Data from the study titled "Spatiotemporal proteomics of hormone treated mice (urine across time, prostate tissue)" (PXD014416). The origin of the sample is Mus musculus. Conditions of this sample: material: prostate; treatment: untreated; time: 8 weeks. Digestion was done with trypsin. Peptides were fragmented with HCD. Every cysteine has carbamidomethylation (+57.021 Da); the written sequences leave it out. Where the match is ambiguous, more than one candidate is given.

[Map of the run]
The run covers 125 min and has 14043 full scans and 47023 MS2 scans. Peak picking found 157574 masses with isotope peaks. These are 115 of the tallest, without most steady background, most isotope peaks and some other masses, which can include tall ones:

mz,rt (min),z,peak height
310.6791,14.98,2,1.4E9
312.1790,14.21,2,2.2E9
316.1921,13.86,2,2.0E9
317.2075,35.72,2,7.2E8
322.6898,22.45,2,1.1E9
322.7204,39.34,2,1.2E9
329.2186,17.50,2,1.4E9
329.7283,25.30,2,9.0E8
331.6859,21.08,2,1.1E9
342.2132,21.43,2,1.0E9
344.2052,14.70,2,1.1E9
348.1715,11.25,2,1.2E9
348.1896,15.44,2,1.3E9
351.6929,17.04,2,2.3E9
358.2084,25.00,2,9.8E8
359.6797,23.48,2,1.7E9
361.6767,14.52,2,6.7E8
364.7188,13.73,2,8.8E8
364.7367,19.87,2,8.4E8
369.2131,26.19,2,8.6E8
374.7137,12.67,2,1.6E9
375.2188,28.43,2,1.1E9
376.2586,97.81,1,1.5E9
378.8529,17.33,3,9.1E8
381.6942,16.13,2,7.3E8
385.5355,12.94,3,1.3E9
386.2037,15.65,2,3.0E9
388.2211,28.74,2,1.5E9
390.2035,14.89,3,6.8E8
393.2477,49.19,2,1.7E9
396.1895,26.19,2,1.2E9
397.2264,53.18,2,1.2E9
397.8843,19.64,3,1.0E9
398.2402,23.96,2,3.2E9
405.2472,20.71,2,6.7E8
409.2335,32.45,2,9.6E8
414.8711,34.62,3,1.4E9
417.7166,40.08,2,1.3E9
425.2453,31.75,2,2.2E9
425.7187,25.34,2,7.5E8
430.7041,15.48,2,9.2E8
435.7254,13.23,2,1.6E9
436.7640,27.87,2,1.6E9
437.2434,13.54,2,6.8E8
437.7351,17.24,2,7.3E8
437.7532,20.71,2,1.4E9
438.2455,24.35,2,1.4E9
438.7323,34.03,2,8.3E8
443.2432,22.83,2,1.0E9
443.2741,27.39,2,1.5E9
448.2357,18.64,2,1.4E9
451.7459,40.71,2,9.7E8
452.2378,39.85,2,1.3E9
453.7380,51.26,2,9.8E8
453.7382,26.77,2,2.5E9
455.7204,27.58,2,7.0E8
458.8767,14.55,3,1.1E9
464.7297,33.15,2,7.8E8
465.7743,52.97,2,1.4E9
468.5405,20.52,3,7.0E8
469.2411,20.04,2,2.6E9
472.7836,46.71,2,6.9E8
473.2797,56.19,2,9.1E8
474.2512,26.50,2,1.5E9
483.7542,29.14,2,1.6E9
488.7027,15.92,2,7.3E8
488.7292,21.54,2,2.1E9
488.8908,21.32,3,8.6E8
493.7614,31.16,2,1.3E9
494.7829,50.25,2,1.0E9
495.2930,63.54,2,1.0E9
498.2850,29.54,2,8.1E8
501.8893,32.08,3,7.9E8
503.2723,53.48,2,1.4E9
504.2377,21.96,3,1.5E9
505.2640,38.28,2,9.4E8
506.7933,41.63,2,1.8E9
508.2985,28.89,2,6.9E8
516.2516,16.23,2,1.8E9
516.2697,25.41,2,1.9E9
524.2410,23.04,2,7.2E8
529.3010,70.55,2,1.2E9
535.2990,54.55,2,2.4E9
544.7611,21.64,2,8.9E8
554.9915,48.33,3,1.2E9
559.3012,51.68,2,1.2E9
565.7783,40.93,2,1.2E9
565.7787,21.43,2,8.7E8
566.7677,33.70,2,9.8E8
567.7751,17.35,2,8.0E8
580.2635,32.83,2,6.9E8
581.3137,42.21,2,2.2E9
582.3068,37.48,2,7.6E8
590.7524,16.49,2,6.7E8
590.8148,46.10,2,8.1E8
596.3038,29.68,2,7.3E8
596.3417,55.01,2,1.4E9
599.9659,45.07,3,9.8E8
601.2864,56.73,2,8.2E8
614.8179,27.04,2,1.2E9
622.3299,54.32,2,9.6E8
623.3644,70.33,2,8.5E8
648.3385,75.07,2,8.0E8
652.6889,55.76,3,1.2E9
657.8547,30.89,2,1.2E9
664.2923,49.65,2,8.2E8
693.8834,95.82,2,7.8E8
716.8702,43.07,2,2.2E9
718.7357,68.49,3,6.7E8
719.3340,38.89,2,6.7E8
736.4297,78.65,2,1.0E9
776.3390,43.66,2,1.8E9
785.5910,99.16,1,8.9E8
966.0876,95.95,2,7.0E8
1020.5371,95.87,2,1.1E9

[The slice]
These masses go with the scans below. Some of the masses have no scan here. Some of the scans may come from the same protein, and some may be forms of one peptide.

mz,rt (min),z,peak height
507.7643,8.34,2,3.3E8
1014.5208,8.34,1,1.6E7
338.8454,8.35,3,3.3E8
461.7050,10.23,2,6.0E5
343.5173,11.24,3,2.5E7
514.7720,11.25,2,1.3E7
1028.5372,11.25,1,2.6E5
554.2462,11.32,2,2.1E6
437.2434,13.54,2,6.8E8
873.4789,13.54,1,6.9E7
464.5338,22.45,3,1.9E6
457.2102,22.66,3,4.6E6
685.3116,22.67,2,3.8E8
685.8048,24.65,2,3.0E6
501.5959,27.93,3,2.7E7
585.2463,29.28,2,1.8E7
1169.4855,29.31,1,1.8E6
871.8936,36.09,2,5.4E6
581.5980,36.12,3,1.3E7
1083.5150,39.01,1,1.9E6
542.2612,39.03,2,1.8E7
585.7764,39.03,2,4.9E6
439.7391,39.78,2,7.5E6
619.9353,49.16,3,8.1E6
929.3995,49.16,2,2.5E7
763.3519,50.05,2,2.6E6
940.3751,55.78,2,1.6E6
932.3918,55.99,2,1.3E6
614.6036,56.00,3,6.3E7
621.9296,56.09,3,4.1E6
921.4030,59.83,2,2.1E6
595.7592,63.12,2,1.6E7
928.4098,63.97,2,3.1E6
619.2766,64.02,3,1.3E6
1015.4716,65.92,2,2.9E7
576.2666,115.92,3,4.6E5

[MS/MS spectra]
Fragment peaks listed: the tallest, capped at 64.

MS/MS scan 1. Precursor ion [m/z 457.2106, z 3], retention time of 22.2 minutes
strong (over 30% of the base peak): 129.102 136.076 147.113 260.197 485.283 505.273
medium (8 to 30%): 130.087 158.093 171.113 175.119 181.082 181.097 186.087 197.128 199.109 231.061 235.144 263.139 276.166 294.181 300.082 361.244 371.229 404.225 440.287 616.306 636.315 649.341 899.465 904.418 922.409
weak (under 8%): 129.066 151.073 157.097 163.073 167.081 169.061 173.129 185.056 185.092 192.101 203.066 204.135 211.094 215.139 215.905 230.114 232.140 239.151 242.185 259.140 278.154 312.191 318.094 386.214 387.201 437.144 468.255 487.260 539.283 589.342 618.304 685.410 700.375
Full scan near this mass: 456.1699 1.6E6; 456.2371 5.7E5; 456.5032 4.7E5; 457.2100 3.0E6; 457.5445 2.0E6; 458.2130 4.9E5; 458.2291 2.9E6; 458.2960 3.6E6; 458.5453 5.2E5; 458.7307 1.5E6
Peak labels:
y1+ +R	175.119
y2+ +T	276.166
y3+ +Q	404.225
y4+ +T	505.273
y5+ +M	636.315
y9+	922.409
b2+ +VY	263.139
y1-NH3+	158.093
y2-NH3+	259.140
y3-H2O+	386.214
y3-NH3+	387.201
y4-H2O+	487.260
y5-H2O+	618.304
a2+	235.144
imm(Y)	136.076
Suggested sequence: VYGQGGGDMTQTR
Match confidence: 99%

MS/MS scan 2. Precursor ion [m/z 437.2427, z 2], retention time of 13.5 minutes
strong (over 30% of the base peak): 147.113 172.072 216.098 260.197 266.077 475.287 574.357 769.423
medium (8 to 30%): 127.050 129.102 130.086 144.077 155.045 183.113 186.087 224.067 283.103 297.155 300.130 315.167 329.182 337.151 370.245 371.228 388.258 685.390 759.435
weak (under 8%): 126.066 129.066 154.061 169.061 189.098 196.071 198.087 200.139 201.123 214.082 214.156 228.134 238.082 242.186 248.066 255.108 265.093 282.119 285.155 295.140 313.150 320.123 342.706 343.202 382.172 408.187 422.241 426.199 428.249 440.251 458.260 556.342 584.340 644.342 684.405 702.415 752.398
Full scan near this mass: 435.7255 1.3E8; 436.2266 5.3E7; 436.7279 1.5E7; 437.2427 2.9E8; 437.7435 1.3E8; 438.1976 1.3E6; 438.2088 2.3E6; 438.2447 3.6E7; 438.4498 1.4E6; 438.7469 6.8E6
Peak labels:
y1+ +K	147.113
y2+ +L	260.197
y3+ +Q	388.258
y4+ +S	475.287
y5+ +V	574.357
y6+ +Q	702.415
y7+ +G	759.435
b2+ +NG	172.072
b3+ +Q	300.130
y1-H2O+	129.102
y1-NH3+	130.086
y2-H2O+	242.186
y3-H2O+	370.245
y3-NH3+	371.228
y4-NH3+	458.260
y5-H2O+	556.342
y6-H2O+	684.405
y6-NH3+	685.390
y6-H2O++	342.706
y6-NH3++	343.202
b2-H2O+	154.061
b2-NH3+	155.045
b3-H2O+	282.119
b3-NH3+	283.103
b4-NH3+	382.172
a2+	144.077
internal GQ	186.087
internal SQ-H2O	198.087
internal QV-CO	200.139
internal SQ	216.098
internal QV	228.134
internal GQV	285.155
internal QVS-H2O	297.155
internal QVS	315.167
internal SQL	329.182
internal VSQL	428.249
Suggested sequence: NGQVSQLK
Match confidence: 99%

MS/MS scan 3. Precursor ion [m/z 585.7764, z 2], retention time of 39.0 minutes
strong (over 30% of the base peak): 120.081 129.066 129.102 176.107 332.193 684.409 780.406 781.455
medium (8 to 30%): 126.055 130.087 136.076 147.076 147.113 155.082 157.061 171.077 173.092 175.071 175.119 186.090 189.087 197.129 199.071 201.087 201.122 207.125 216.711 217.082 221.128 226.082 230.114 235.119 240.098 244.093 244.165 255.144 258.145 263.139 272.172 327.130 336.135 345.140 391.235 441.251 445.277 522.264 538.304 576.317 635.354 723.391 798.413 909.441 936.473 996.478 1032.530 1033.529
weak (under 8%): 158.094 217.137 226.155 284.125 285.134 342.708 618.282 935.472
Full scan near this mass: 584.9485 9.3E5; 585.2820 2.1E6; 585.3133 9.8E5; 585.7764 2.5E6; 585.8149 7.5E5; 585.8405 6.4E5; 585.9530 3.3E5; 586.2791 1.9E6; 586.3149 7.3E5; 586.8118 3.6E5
Peak labels:
y1+ +K	147.113
y3+ +GQ	332.193
y4+ +L	445.277
y5+ +M	576.317
y6+ +F	723.391
y7+ +G	780.406
y8+ +E	909.441
y9+ +S	996.478
b2+ +SS	175.071
y1-H2O+	129.102
y1-NH3+	130.087
y2-NH3+	258.145
b2-H2O+	157.061
b3-H2O+	244.093
a2+	147.076
internal GFM	336.135
imm(F)	120.081
Suggested sequence: SSSEGFMLGQK
Match confidence: 99%

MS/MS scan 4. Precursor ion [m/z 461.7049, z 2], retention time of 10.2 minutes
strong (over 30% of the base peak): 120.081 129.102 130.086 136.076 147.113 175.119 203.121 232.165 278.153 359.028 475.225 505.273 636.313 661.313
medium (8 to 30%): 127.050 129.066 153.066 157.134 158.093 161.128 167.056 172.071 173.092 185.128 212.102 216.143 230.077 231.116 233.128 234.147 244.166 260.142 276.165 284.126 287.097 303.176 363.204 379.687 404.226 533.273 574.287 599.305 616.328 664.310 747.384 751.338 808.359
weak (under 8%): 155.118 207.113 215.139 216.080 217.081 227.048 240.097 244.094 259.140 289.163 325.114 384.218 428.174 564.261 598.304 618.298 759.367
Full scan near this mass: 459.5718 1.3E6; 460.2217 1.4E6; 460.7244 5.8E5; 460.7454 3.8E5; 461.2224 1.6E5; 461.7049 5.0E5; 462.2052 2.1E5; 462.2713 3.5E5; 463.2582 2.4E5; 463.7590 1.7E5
Against scan 1, this peptide measures about 447.21 Da lighter. Shared peaks include scan 1's y1+, y2+, y3+, y4+ and y5+.
Peak labels:
y1+ +R	175.119
y2+ +T	276.165
y3+ +Q	404.226
y4+ +T	505.273
y5+ +M	636.313
y6+ +D	751.338
y7+ +G	808.359
b3+ +GGG	172.071
b4+ +D	287.097
y1-NH3+	158.093
y2-NH3+	259.140
y5-H2O+	618.298
internal GGD	230.077
Suggested sequence: GGGDMTQTR
Match confidence: 99%

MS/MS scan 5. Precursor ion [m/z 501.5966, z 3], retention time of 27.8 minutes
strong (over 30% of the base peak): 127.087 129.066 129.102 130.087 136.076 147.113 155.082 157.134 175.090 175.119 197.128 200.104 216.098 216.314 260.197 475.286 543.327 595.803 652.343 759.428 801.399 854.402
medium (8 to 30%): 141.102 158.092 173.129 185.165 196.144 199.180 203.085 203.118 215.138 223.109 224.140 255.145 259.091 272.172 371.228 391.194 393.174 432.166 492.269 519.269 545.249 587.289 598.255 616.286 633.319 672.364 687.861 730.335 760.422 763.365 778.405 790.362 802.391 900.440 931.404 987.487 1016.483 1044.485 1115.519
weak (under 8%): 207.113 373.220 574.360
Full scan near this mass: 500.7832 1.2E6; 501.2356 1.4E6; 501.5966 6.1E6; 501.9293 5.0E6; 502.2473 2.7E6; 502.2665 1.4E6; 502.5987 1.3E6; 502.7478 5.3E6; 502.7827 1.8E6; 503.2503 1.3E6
Against scan 2, the neutral mass is about 629.30 Da heavier. Recurring here: scan 2's y1+, y2+, y4+, y5+ and y7+.
Peak labels:
y1+ +K	147.113
y2+ +L	260.197
y4+ +SQ	475.286
y5+ +V	574.360
y7+ +GQ	759.428
y10++ +CRN(deam)	595.803
y11++ +L	652.343
y12++ +A	687.861
b2+ +GA	129.066
b3+ +A	200.104
b11+	1115.519
y1-H2O+	129.102
y1-NH3+	130.087
y3-NH3+	371.228
y10-NH3++	587.289
internal CRN(deam)	432.166
internal LCRN(deam)	545.249
Suggested sequence: GAALCRN(deam)GQVSQLK
Match confidence: 80%
Competing matches: GAALCRNGQ(deam)VSQLK (15%)
These differ only in where the modification sits.

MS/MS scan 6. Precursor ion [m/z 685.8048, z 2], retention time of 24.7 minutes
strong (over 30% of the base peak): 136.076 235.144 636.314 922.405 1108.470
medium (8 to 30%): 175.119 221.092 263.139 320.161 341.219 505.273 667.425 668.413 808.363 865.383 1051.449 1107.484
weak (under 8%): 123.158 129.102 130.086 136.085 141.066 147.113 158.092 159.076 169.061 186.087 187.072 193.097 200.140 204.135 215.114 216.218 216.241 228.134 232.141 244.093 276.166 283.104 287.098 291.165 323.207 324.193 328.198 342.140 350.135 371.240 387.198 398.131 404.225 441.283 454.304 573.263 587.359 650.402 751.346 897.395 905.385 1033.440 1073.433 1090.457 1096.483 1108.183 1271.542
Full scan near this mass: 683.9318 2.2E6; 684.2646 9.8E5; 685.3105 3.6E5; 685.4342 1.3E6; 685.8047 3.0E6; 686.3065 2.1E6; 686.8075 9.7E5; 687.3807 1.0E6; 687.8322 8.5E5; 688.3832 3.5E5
Compared with scan 1, the neutral mass is about 0.99 Da heavier. Recurring here: that scan's b2+, y1+, y2+, y3+, y4+, y5+ and y9+.
Peak labels:
y1+ +R	175.119
y2+ +T	276.166
y3+ +Q	404.225
y4+ +T	505.273
y5+ +M	636.314
y6+ +D	751.346
y7+ +G	808.363
y8+ +G	865.383
y9+ +G	922.405
y10+ +Q(deam)	1051.449
y11+ +G	1108.470
y12+ +Y	1271.542
b2+ +VY	263.139
b3+ +G	320.161
y1-NH3+	158.092
y3-NH3+	387.198
y9-NH3+	905.385
y10-H2O+	1033.440
y11-H2O+	1090.457
a2+	235.144
internal GQ(deam)-CO	159.076
internal GQ(deam)	187.072
internal YG-CO	193.097
internal YG	221.092
internal GQ(deam)G	244.093
internal GGGD	287.098
internal YGQ(deam)	350.135
imm(Y)	136.076
Suggested sequence: VYGQ(deam)GGGDMTQTR
Match confidence: 99%

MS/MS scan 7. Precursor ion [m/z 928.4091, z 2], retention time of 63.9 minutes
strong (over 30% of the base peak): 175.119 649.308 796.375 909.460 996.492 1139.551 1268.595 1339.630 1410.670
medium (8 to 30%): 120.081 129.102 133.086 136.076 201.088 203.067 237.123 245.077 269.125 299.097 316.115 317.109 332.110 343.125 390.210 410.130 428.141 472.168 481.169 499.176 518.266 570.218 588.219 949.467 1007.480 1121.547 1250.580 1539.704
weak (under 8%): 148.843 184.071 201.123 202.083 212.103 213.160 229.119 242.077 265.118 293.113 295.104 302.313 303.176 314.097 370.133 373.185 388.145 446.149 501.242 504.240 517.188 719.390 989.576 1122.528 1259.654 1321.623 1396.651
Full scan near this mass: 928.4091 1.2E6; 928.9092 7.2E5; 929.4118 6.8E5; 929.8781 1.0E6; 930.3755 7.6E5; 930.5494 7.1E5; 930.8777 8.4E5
Peak labels:
y1+ +R	175.119
y2+ +Q	303.176
y3+ +S	390.210
y4+ +Q	518.266
y5+ +M	649.308
y6+ +F	796.375
y7+ +L	909.460
y8+ +S	996.492
y9+ +E(me)	1139.551
y10+ +E	1268.595
y11+ +A	1339.630
y12+ +A	1410.670
y13+ +E	1539.704
b3+ +GGS	202.083
b4+ +D	317.109
b5+ +E	446.149
b6+ +A	517.188
b7+ +A	588.219
y3-NH3+	373.185
y4-NH3+	501.242
y9-H2O+	1121.547
y9-NH3+	1122.528
y10-H2O+	1250.580
y11-H2O+	1321.623
b3-H2O+	184.071
b4-H2O+	299.097
b5-H2O+	428.141
b6-H2O+	499.176
b7-H2O+	570.218
internal EA	201.088
internal SL	201.123
internal SD	203.067
internal DE	245.077
internal SDE-H2O	314.097
internal DEA	316.115
internal SDE	332.110
imm(F)	120.081
Suggested sequence: GGSDEAAEE(me)SLFMQSQR
Match confidence: 90%

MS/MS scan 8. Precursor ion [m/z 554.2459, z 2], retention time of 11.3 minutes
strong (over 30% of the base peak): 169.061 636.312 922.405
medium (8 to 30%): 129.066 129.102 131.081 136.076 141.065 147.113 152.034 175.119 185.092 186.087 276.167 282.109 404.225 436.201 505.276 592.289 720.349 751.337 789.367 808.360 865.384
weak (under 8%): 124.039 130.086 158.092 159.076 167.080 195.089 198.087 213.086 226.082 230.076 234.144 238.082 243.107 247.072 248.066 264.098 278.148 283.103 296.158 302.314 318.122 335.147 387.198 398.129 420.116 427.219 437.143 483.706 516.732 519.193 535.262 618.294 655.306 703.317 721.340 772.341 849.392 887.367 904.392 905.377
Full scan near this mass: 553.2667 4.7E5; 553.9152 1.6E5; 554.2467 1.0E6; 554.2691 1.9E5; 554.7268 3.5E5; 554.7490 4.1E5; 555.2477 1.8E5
Against scan 4, this peptide measures about 185.08 Da heavier. The peaks in common include that scan's y1+, y2+, y3+, y4+, y5+, y6+ and y7+.
Peak labels:
y1+ +R	175.119
y2+ +T	276.167
y3+ +Q	404.225
y4+ +T	505.276
y5+ +M	636.312
y6+ +D	751.337
y7+ +G	808.360
y8+ +G	865.384
y9+ +G	922.405
b2+ +GQ	186.087
b3+ +G	243.107
y3-NH3+	387.198
y9-H2O+	904.392
y9-NH3+	905.377
y10-H2O++	516.732
b2-NH3+	169.061
b3-NH3+	226.082
b4-NH3+	283.103
a2+	158.092
internal GGD	230.076
Suggested sequence: GQGGGDMTQTR
Match confidence: 99%

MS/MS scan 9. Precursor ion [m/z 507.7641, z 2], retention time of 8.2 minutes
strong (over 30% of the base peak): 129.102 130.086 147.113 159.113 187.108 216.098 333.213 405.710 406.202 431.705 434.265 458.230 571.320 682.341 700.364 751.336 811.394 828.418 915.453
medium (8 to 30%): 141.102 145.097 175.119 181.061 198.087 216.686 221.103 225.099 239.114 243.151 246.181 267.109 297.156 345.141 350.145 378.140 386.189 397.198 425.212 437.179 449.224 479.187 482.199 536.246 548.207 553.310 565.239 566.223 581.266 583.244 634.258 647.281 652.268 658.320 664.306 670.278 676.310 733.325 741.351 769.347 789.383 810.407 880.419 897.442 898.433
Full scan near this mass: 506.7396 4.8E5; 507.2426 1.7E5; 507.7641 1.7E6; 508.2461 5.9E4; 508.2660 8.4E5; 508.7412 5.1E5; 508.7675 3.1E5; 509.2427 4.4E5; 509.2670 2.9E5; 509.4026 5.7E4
Peak labels:
y1+ +K	147.113
y2+ +V	246.181
y3+ +S	333.213
y4+ +T	434.265
y5+ +H	571.320
y6+ +E	700.364
y7+ +Q	828.418
y8+ +S	915.453
y8++	458.230
b2+ +VS	187.108
b5+ +QEH	581.266
b7+ +TS	769.347
y1-H2O+	129.102
y1-NH3+	130.086
y5-H2O+	553.310
y7-H2O+	810.407
y7-NH3+	811.394
y7-H2O++	405.710
y7-NH3++	406.202
y8-H2O+	897.442
y8-NH3+	898.433
y8-H2O++	449.224
b3-H2O+	297.156
b6-H2O+	664.306
b7-H2O+	751.336
a2+	159.113
a7+	741.351
internal SQ-H2O	198.087
internal SQ	216.098
internal HT-H2O	221.103
internal HT	239.114
internal EH	267.109
internal SQE	345.141
internal HTSV	425.212
internal SQEH	482.199
Suggested sequence: VSQEHTSVK
Match confidence: 99%

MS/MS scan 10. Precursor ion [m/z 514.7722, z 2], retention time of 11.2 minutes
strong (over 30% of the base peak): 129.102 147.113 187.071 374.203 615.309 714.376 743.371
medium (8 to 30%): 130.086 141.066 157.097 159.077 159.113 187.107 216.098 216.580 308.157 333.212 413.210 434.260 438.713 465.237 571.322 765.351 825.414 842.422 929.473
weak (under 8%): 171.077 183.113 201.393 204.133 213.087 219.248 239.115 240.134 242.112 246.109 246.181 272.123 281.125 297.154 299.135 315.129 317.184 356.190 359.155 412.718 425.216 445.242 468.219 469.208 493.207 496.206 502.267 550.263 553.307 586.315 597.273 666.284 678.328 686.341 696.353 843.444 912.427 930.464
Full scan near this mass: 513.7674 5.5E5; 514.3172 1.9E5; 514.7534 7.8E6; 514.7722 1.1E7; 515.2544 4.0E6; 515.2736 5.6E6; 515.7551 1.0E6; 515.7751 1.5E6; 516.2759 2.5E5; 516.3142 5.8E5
Compared with scan 9, the neutral mass is about 14.02 Da heavier. The peaks in common include scan 9's b2+, y1+, y2+, y3+, y4+ and y5+. Shifted by that mass, divided by the ion's charge: scan 9's y6+ to 714.376, y8+ to 929.473, y8++ to 465.237.
Peak labels:
y1+ +K	147.113
y2+ +V	246.181
y3+ +S	333.212
y4+ +T	434.260
y5+ +H	571.322
y6+ +E(me)	714.376
y8+ +SQ	929.473
y8++	465.237
b2+ +VS	187.107
y1-H2O+	129.102
y1-NH3+	130.086
y5-H2O+	553.307
y7-NH3+	825.414
y7-H2O++	412.718
y7-NH3++	413.210
b3-H2O+	297.154
b7-H2O+	765.351
a2+	159.113
internal SQE(me)	359.155
internal HTSV	425.216
Suggested sequence: VSQE(me)HTSVK
Match confidence: 90%

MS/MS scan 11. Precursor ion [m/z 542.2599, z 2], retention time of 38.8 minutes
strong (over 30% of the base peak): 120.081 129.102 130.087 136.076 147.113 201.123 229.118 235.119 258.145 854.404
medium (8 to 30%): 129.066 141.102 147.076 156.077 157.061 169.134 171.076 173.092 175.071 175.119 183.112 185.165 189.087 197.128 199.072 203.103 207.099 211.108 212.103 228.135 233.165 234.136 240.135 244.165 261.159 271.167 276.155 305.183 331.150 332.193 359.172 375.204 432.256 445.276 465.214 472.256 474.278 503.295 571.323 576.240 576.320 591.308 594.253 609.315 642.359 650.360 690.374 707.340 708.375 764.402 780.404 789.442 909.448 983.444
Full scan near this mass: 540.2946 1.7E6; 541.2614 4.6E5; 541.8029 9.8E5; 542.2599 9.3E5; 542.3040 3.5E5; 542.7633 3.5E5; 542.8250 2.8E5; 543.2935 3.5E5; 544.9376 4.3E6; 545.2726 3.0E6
Compared with scan 3, this peptide measures about 87.03 Da lighter. The two peak together, so the shorter may have broken off the longer in the ion source. Recurring here: that scan's b2+, y1+, y3+, y4+, y5+, y7+ and y8+.
Peak labels:
y1+ +K	147.113
y3+ +GQ	332.193
y4+ +L	445.276
y5+ +M	576.320
y7+ +GF	780.404
y8+ +E	909.448
b2+ +SS	175.071
y1-H2O+	129.102
y1-NH3+	130.087
y2-NH3+	258.145
b2-H2O+	157.061
a2+	147.076
imm(F)	120.081
Suggested sequence: SSEGFMLGQK
Match confidence: 99%

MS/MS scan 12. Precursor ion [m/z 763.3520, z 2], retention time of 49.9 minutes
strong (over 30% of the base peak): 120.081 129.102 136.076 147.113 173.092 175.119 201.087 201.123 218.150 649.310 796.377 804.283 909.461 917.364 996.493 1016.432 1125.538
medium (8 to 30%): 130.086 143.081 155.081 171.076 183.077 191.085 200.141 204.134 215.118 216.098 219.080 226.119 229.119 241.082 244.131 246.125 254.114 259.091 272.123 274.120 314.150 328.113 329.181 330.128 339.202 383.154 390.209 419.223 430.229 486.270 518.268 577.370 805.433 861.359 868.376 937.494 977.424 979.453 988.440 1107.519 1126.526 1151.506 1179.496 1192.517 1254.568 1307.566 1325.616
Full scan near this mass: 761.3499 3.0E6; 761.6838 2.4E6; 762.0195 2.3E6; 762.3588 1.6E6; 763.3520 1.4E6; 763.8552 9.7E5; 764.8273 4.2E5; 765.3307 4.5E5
Relative to scan 7, this peptide measures about 330.11 Da lighter. Shared peaks include scan 7's y1+, y3+, y4+, y5+, y6+, y7+ and y8+.
Peak labels:
y1+ +R	175.119
y3+ +SQ	390.209
y4+ +Q	518.268
y5+ +M	649.310
y6+ +F	796.377
y7+ +L	909.461
y8+ +S	996.493
y9+ +E	1125.538
y10+ +E	1254.568
y11+ +A	1325.616
b2+ +EA	201.087
b3+ +A	272.123
y9-H2O+	1107.519
b2-H2O+	183.077
b3-H2O+	254.114
b4-H2O+	383.154
a2+	173.092
a3+	244.131
internal AA	143.081
internal SL	201.123
internal QS	216.098
internal EE-H2O	241.082
internal EE	259.091
internal AEE	330.128
imm(F)	120.081
Suggested sequence: EAAEESLFMQSQR
Match confidence: 99%

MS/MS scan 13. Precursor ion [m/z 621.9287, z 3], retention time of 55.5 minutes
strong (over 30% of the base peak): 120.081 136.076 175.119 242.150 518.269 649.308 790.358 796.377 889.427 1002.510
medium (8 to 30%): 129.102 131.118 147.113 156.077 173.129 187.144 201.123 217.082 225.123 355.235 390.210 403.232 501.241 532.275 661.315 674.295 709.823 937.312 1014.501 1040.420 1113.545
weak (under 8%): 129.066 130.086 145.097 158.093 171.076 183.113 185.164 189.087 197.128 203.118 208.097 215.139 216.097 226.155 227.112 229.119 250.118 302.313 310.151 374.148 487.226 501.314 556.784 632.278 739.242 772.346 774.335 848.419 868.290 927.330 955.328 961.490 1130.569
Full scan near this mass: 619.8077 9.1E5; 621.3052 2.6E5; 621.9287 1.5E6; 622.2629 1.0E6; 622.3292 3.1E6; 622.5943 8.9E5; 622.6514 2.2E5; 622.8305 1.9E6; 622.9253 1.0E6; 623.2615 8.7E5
Against scan 7, this peptide measures about 7.96 Da heavier. Recurring here: scan 7's y1+, y3+, y4+, y5+ and y6+.
Peak labels:
y1+ +R	175.119
y3+ +SQ	390.210
y4+ +Q	518.269
y5+ +M	649.308
y6+ +F	796.377
y11++	674.295
y12++ +A	709.823
y13++ +E	774.335
b8+	739.242
b9+ +E	868.290
b10+ +S	955.328
y1-NH3+	158.093
y4-NH3+	501.241
y5-NH3+	632.278
b10-H2O+	937.312
a10+	927.330
imm(F)	120.081
Suggested sequence: GGSDEAAEESLFMQSQR with a sodium ion in place of a proton (+21.982 Da) (unlocalised)
Match confidence: 90%

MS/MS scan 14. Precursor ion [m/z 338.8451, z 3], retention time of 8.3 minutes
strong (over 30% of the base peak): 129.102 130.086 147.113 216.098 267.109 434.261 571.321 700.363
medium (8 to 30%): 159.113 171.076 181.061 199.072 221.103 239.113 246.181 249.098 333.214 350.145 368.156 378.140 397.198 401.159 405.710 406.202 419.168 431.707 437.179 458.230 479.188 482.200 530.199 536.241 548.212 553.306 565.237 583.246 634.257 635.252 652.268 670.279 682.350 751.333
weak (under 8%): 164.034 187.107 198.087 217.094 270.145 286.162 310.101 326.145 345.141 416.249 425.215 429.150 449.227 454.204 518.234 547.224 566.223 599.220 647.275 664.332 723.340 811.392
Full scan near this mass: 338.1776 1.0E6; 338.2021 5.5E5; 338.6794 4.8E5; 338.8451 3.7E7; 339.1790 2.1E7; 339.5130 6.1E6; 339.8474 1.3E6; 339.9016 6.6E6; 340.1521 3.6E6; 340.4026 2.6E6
Same neutral mass as scan 9, at another charge and at about the same time. Recurring here: that scan's b2+, y1+, y2+, y3+, y4+, y5+, y6+ and y8++.
Peak labels:
y1+ +K	147.113
y2+ +V	246.181
y3+ +S	333.214
y4+ +T	434.261
y5+ +H	571.321
y5++	286.162
y6+ +E	700.363
y8++ +SQ	458.230
b2+ +VS	187.107
y1-H2O+	129.102
y1-NH3+	130.086
y4-H2O+	416.249
y5-H2O+	553.306
y6-H2O+	682.350
y7-NH3+	811.392
y7-H2O++	405.710
y7-NH3++	406.202
y8-H2O++	449.227
b7-H2O+	751.333
a2+	159.113
internal SQ-H2O	198.087
internal SQ	216.098
internal HT-H2O	221.103
internal HT	239.113
internal EH-H2O	249.098
internal EH	267.109
internal HTS	326.145
internal SQE	345.141
internal EHT-H2O	350.145
internal EHT	368.156
internal HTSV	425.215
internal SQEH	482.200
Suggested sequence: VSQEHTSVK
Match confidence: 99%

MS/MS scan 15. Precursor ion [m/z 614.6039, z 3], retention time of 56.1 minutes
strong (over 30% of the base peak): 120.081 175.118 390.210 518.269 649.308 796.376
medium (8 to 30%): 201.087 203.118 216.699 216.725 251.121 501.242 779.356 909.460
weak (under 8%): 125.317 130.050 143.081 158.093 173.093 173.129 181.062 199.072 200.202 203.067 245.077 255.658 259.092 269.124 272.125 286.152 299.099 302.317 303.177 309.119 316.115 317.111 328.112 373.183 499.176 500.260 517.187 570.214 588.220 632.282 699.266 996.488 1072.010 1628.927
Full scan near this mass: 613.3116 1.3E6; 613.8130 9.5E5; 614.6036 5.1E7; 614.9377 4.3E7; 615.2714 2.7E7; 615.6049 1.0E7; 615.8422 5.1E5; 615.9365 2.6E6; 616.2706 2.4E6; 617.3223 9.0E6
Relative to scan 7, this peptide measures about 14.01 Da lighter. Recurring here: that scan's y1+, y2+, y3+, y4+, y5+, y6+, y7+ and y8+.
Peak labels:
y1+ +R	175.118
y2+ +Q	303.177
y3+ +S	390.210
y4+ +Q	518.269
y5+ +M	649.308
y6+ +F	796.376
y7+ +L	909.460
y8+ +S	996.488
b4+	317.111
b6+ +EA	517.187
b7+ +A	588.220
y1-NH3+	158.093
y2-NH3+	286.152
y3-NH3+	373.183
y4-H2O+	500.260
y4-NH3+	501.242
y4-NH3++	251.121
y5-NH3+	632.282
y6-NH3+	779.356
b4-H2O+	299.099
b6-H2O+	499.176
b7-H2O+	570.214
internal AA	143.081
internal EA-CO	173.093
internal EA	201.087
internal SD	203.067
internal DE	245.077
internal EE	259.092
internal EAA	272.125
internal DEA	316.115
imm(F)	120.081
Suggested sequence: GGSDEAAEESLFMQSQR
Match confidence: 99%

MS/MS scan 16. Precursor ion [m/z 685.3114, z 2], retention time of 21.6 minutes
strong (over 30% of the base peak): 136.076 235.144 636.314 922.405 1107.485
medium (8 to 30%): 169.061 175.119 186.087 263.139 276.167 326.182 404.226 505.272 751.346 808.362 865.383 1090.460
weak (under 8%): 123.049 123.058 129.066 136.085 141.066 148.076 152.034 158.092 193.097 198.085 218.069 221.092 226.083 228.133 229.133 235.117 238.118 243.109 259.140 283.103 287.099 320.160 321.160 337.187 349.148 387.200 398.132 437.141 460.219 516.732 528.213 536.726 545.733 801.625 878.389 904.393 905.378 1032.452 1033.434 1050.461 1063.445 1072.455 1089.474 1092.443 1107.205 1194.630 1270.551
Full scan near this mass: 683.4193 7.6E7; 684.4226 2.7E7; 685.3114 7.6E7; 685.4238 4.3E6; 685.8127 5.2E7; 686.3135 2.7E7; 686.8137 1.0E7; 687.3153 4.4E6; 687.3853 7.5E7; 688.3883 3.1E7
Same neutral mass as scan 1, at another charge. Shared peaks include scan 1's b2+, y1+, y2+, y3+, y4+, y5+ and y9+.
Peak labels:
y1+ +R	175.119
y2+ +T	276.167
y3+ +Q	404.226
y4+ +T	505.272
y5+ +M	636.314
y6+ +D	751.346
y7+ +G	808.362
y8+ +G	865.383
y9+ +G	922.405
y10+ +Q	1050.461
y11+ +G	1107.485
y12+ +Y	1270.551
b2+ +VY	263.139
b3+ +G	320.160
y1-NH3+	158.092
y2-NH3+	259.140
y3-NH3+	387.200
y9-H2O+	904.393
y9-NH3+	905.378
y10-H2O+	1032.452
y10-NH3+	1033.434
y10-H2O++	516.732
y11-H2O+	1089.474
y11-NH3+	1090.460
y11-NH3++	545.733
a2+	235.144
internal GQ	186.087
internal YG-CO	193.097
internal YG	221.092
internal GQG	243.109
internal GGGD	287.099
internal YGQ	349.148
imm(Y)	136.076
Suggested sequence: VYGQGGGDMTQTR
Match confidence: 99%

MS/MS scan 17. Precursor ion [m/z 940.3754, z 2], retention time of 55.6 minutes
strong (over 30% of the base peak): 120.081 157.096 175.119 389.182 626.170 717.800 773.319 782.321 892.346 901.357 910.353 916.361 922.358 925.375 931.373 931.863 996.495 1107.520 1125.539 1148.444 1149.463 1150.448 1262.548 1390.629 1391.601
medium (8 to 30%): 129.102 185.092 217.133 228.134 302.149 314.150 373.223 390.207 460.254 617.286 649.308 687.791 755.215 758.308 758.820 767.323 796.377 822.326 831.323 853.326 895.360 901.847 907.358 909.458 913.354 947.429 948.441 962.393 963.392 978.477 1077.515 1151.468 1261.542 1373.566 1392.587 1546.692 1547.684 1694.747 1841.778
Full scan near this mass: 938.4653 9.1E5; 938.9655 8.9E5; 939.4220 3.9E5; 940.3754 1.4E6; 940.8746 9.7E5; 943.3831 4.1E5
Peak labels: no assignments
Suggested sequence: unassigned

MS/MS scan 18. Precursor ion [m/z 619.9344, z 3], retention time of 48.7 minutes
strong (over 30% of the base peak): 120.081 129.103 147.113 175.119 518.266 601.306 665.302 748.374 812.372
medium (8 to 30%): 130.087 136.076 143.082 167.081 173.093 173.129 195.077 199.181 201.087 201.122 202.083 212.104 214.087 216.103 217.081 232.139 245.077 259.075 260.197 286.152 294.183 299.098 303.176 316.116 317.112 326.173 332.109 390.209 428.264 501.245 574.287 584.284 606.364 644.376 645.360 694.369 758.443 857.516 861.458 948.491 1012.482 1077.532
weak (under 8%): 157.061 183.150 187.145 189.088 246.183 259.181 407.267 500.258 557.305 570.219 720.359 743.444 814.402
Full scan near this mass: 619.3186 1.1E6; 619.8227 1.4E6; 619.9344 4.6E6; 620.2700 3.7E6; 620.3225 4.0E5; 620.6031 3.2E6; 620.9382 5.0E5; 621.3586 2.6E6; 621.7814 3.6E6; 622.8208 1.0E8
Relative to scan 15, this peptide measures about 15.99 Da heavier. Recurring here: scan 15's b4+, y1+, y2+, y3+ and y4+. Moved by the same mass: scan 15's y5+ to 665.302, y6+ to 812.372, y8+ to 1012.482.
Peak labels:
y1+ +R	175.119
y2+ +Q	303.176
y3+ +S	390.209
y4+ +Q	518.266
y5+ +M(ox)	665.302
y6+ +F	812.372
y8+ +SL	1012.482
b3+ +GGS	202.083
b4+ +D	317.112
y2-NH3+	286.152
y4-H2O+	500.258
y4-NH3+	501.245
y5-CH4SO+	601.306
y6-CH4SO+	748.374
y7-CH4SO+	861.458
y8-CH4SO+	948.491
y9-CH4SO+	1077.532
b4-H2O+	299.098
b7-H2O+	570.219
internal DEA	316.116
internal SDE	332.109
imm(F)	120.081
Suggested sequence: GGSDEAAEESLFM(ox)QSQR
Match confidence: 99%

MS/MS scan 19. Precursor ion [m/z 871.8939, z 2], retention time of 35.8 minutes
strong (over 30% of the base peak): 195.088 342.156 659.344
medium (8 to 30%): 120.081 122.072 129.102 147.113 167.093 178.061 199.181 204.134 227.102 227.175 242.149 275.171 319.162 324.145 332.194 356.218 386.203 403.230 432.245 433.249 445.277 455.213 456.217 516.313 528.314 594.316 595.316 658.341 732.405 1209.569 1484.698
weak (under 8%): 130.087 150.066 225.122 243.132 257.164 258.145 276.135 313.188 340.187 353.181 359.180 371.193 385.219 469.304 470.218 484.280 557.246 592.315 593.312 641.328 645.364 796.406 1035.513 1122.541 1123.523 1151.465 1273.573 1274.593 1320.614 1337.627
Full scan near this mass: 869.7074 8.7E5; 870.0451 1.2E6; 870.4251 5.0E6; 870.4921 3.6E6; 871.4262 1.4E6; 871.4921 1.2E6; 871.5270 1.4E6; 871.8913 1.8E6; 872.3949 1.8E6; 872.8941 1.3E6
Compared with scan 3, the neutral mass is about 572.24 Da heavier. Recurring here: scan 3's y1+, y3+ and y4+.
Peak labels:
y1+ +K	147.113
y2+ +Q	275.171
y3+ +G	332.194
y4+ +L	445.277
y5+ +M(ox)	592.315
y7+ +GF	796.406
y12+	1273.573
b2+ +GH	195.088
b3+ +F	342.156
b4+ +Q	470.218
b5+ +S	557.246
b11+	1151.465
y1-H2O+	129.102
y1-NH3+	130.087
y2-NH3+	258.145
y5-CH4SO+	528.314
y7-CH4SO+	732.405
y10-CH4SO+	1035.513
y11-CH4SO+	1122.541
y12-CH4SO+	1209.569
y13-CH4SO+	1337.627
y14-CH4SO+	1484.698
b3-H2O+	324.145
a2+	167.093
imm(F)	120.081
Suggested sequence: GHFQSSSSEGFM(ox)LGQK
Match confidence: 99%

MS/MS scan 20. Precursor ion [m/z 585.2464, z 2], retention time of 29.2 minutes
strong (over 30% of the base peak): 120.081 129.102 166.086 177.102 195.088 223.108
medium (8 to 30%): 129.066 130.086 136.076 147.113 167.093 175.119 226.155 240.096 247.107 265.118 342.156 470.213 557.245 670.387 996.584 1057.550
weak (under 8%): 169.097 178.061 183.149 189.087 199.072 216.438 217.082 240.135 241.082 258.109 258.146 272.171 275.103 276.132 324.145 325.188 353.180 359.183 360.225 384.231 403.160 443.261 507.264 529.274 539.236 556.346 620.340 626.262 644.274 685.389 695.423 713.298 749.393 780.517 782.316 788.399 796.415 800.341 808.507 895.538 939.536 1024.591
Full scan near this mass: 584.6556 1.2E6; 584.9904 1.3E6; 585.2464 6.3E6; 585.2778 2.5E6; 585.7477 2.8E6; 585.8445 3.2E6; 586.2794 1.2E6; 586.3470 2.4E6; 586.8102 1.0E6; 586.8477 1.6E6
Compared with scan 19, the neutral mass is about 573.30 Da lighter. The peaks in common include that scan's b2+, b3+, b4+ and b5+. Moved by the same mass: that scan's y7+ to 223.108 (y2+ here).
Peak labels:
y1+ +F	166.086
y2+ +G	223.108
b2+ +GH	195.088
b3+ +F	342.156
b4+ +Q	470.213
b5+ +S	557.245
b6+ +S	644.274
b3-H2O+	324.145
b5-H2O+	539.236
b6-H2O+	626.262
b7-H2O+	713.298
a2+	167.093
internal SE-CO	189.087
internal SE-H2O	199.072
internal SE	217.082
internal FQ	276.132
imm(F)	120.081
Suggested sequence: GHFQSSSSEGF
Match confidence: 99%

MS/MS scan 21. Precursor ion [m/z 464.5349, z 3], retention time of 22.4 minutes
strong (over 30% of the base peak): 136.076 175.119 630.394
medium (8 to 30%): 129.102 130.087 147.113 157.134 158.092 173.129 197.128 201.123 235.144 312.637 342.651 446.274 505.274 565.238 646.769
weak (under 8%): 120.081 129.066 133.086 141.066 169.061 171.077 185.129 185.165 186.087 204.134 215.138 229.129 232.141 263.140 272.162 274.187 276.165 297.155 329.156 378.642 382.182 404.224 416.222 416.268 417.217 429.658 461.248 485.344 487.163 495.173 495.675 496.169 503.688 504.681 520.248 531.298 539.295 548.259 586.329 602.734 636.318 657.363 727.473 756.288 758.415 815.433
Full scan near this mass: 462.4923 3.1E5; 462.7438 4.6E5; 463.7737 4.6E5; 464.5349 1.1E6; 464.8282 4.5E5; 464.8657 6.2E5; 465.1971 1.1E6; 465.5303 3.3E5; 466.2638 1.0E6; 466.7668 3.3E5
Compared with scan 1, the neutral mass is about 21.97 Da heavier. The peaks in common include that scan's b2+, y1+, y2+, y3+, y4+ and y5+.
Peak labels:
y1+ +R	175.119
y2+ +T	276.165
y3+ +Q	404.224
y4+ +T	505.274
y5+ +M	636.318
y11++	565.238
y12++ +Y	646.769
b2+ +VY	263.140
b8+	756.288
y1-NH3+	158.092
a2+	235.144
imm(Y)	136.076
Suggested sequence: VYGQGGGDMTQTR + a sodium ion in place of a proton (+21.982 Da) (site open)
Match confidence: 90%

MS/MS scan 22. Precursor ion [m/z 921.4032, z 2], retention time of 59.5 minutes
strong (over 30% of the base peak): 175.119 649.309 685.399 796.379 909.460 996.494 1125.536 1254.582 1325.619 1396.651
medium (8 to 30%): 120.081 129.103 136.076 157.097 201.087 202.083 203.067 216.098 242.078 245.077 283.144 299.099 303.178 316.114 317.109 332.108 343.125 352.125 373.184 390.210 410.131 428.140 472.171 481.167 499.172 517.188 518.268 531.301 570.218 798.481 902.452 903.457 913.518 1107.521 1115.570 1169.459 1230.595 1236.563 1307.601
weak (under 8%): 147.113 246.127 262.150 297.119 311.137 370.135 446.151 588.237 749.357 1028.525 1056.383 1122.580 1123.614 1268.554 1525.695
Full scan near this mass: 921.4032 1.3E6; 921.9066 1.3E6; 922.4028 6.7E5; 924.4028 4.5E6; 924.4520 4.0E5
The same neutral mass as scan 15, in a different charge state, but 3 min later. The peaks in common include scan 15's y1+, y2+, y3+, y4+, y5+, y6+, y7+ and y8+.
Peak labels:
y1+ +R	175.119
y2+ +Q	303.178
y3+ +S	390.210
y4+ +Q	518.268
y5+ +M	649.309
y6+ +F	796.379
y7+ +L	909.460
y8+ +S	996.494
y9+ +E	1125.536
y10+ +E	1254.582
y11+ +A	1325.619
y12+ +A	1396.651
y13+ +E	1525.695
b3+ +GGS	202.083
b4+ +D	317.109
b5+ +E	446.151
b6+ +A	517.188
y3-NH3+	373.184
y9-H2O+	1107.521
y10-H2O+	1236.563
y11-H2O+	1307.601
b4-H2O+	299.099
b5-H2O+	428.140
b7-H2O+	570.218
internal EA	201.087
internal SD	203.067
internal QS	216.098
internal DE	245.077
internal DEA	316.114
internal SDE	332.108
imm(F)	120.081
Suggested sequence: GGSDEAAEESLFMQSQR
Match confidence: 99%

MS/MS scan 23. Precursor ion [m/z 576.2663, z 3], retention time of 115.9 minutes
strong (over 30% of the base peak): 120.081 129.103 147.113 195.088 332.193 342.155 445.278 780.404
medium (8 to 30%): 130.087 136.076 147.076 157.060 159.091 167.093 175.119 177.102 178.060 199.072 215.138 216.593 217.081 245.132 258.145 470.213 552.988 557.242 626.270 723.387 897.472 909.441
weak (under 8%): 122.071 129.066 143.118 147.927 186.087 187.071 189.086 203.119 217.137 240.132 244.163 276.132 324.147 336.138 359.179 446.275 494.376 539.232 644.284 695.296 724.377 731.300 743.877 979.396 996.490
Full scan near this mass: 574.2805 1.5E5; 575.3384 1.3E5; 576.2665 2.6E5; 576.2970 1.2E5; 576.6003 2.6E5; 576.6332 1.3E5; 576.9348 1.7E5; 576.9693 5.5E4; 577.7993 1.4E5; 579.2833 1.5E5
Relative to scan 19, the neutral mass is about 16.00 Da lighter. Recurring here: scan 19's b2+, b3+, b4+, b5+, y1+, y3+ and y4+. Shifted by that mass: scan 19's y7+ to 780.404.
Peak labels:
y1+ +K	147.113
y3+ +GQ	332.193
y4+ +L	445.278
y6+ +FM	723.387
y7+ +G	780.404
y8+ +E	909.441
y9+ +S	996.490
b2+ +GH	195.088
b3+ +F	342.155
b4+ +Q	470.213
b5+ +S	557.242
b6+ +S	644.284
b7+ +S	731.300
y1-H2O+	129.103
y1-NH3+	130.087
y2-NH3+	258.145
b3-H2O+	324.147
b5-H2O+	539.232
b6-H2O+	626.270
a2+	167.093
internal GQ	186.087
internal EG	187.071
internal SE-CO	189.086
internal SE-H2O	199.072
internal SE	217.081
internal ML-CO	217.137
internal ML	245.132
internal FQ	276.132
internal GFM	336.138
imm(F)	120.081
Suggested sequence: GHFQSSSSEGFMLGQK
Match confidence: 99%

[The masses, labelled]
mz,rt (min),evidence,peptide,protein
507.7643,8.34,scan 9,VSQEHTSVK,Semenoclotin (Q62216)
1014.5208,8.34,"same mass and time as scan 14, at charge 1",VSQEHTSVK,Semenoclotin (Q62216)
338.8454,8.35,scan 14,VSQEHTSVK,Semenoclotin (Q62216)
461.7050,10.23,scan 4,GGGDMTQTR,Semenoclotin (Q62216)
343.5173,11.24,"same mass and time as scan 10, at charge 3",VSQE(me)HTSVK,Semenoclotin (Q62216)
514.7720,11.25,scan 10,VSQE(me)HTSVK,Semenoclotin (Q62216)
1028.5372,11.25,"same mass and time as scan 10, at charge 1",VSQE(me)HTSVK,Semenoclotin (Q62216)
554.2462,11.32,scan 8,GQGGGDMTQTR,Semenoclotin (Q62216)
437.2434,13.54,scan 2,NGQVSQLK,Semenoclotin (Q62216)
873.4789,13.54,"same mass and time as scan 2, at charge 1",NGQVSQLK,Semenoclotin (Q62216)
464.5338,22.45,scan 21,VYGQGGGDMTQTR with a sodium ion in place of a proton (+21.982 Da); the site is not settled,Semenoclotin (Q62216)
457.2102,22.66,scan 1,VYGQGGGDMTQTR,Semenoclotin (Q62216)
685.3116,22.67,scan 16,VYGQGGGDMTQTR,Semenoclotin (Q62216)
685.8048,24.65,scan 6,VYGQ(deam)GGGDMTQTR,Semenoclotin (Q62216)
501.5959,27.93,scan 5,GAALCRN(deam)GQVSQLK (site uncertain),Semenoclotin (Q62216)
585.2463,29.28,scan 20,GHFQSSSSEGF,Semenoclotin (Q62216)
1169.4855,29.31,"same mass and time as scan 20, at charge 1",GHFQSSSSEGF,Semenoclotin (Q62216)
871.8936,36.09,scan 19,GHFQSSSSEGFM(ox)LGQK,Semenoclotin (Q62216)
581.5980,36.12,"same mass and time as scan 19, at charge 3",GHFQSSSSEGFM(ox)LGQK,Semenoclotin (Q62216)
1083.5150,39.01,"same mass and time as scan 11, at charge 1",SSEGFMLGQK,Semenoclotin (Q62216)
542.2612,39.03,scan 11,SSEGFMLGQK,Semenoclotin (Q62216)
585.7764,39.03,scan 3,SSSEGFMLGQK,Semenoclotin (Q62216)
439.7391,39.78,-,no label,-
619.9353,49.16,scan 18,GGSDEAAEESLFM(ox)QSQR,Semenoclotin (Q62216)
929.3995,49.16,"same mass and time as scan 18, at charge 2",GGSDEAAEESLFM(ox)QSQR,Semenoclotin (Q62216)
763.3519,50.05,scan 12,EAAEESLFMQSQR,Semenoclotin (Q62216)
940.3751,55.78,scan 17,no label,-
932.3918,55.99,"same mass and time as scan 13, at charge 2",GGSDEAAEESLFMQSQR + a sodium ion in place of a proton (+21.982 Da) (site open),Semenoclotin (Q62216)
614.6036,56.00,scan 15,GGSDEAAEESLFMQSQR,Semenoclotin (Q62216)
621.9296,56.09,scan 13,"GGSDEAAEESLFMQSQR plus a sodium ion in place of a proton (+21.982 Da), site not determined",Semenoclotin (Q62216)
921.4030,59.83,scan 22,GGSDEAAEESLFMQSQR,Semenoclotin (Q62216)
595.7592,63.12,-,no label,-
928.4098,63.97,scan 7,GGSDEAAEE(me)SLFMQSQR,Semenoclotin (Q62216)
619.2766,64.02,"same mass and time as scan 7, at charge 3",GGSDEAAEE(me)SLFMQSQR,Semenoclotin (Q62216)
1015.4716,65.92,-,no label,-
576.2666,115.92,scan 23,GHFQSSSSEGFMLGQK,Semenoclotin (Q62216)

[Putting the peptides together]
- Scans 1, 2, 3, 4, 5, 6, 7, 8, 9, 10, 11, 12, 13, 14, 15, 16, 18, 19, 20, 21, 22 and 23: 12 peptides of Semenoclotin (Q62216). These scans cover residues 29-44, 53-69 and 71-106 of its 375 residues.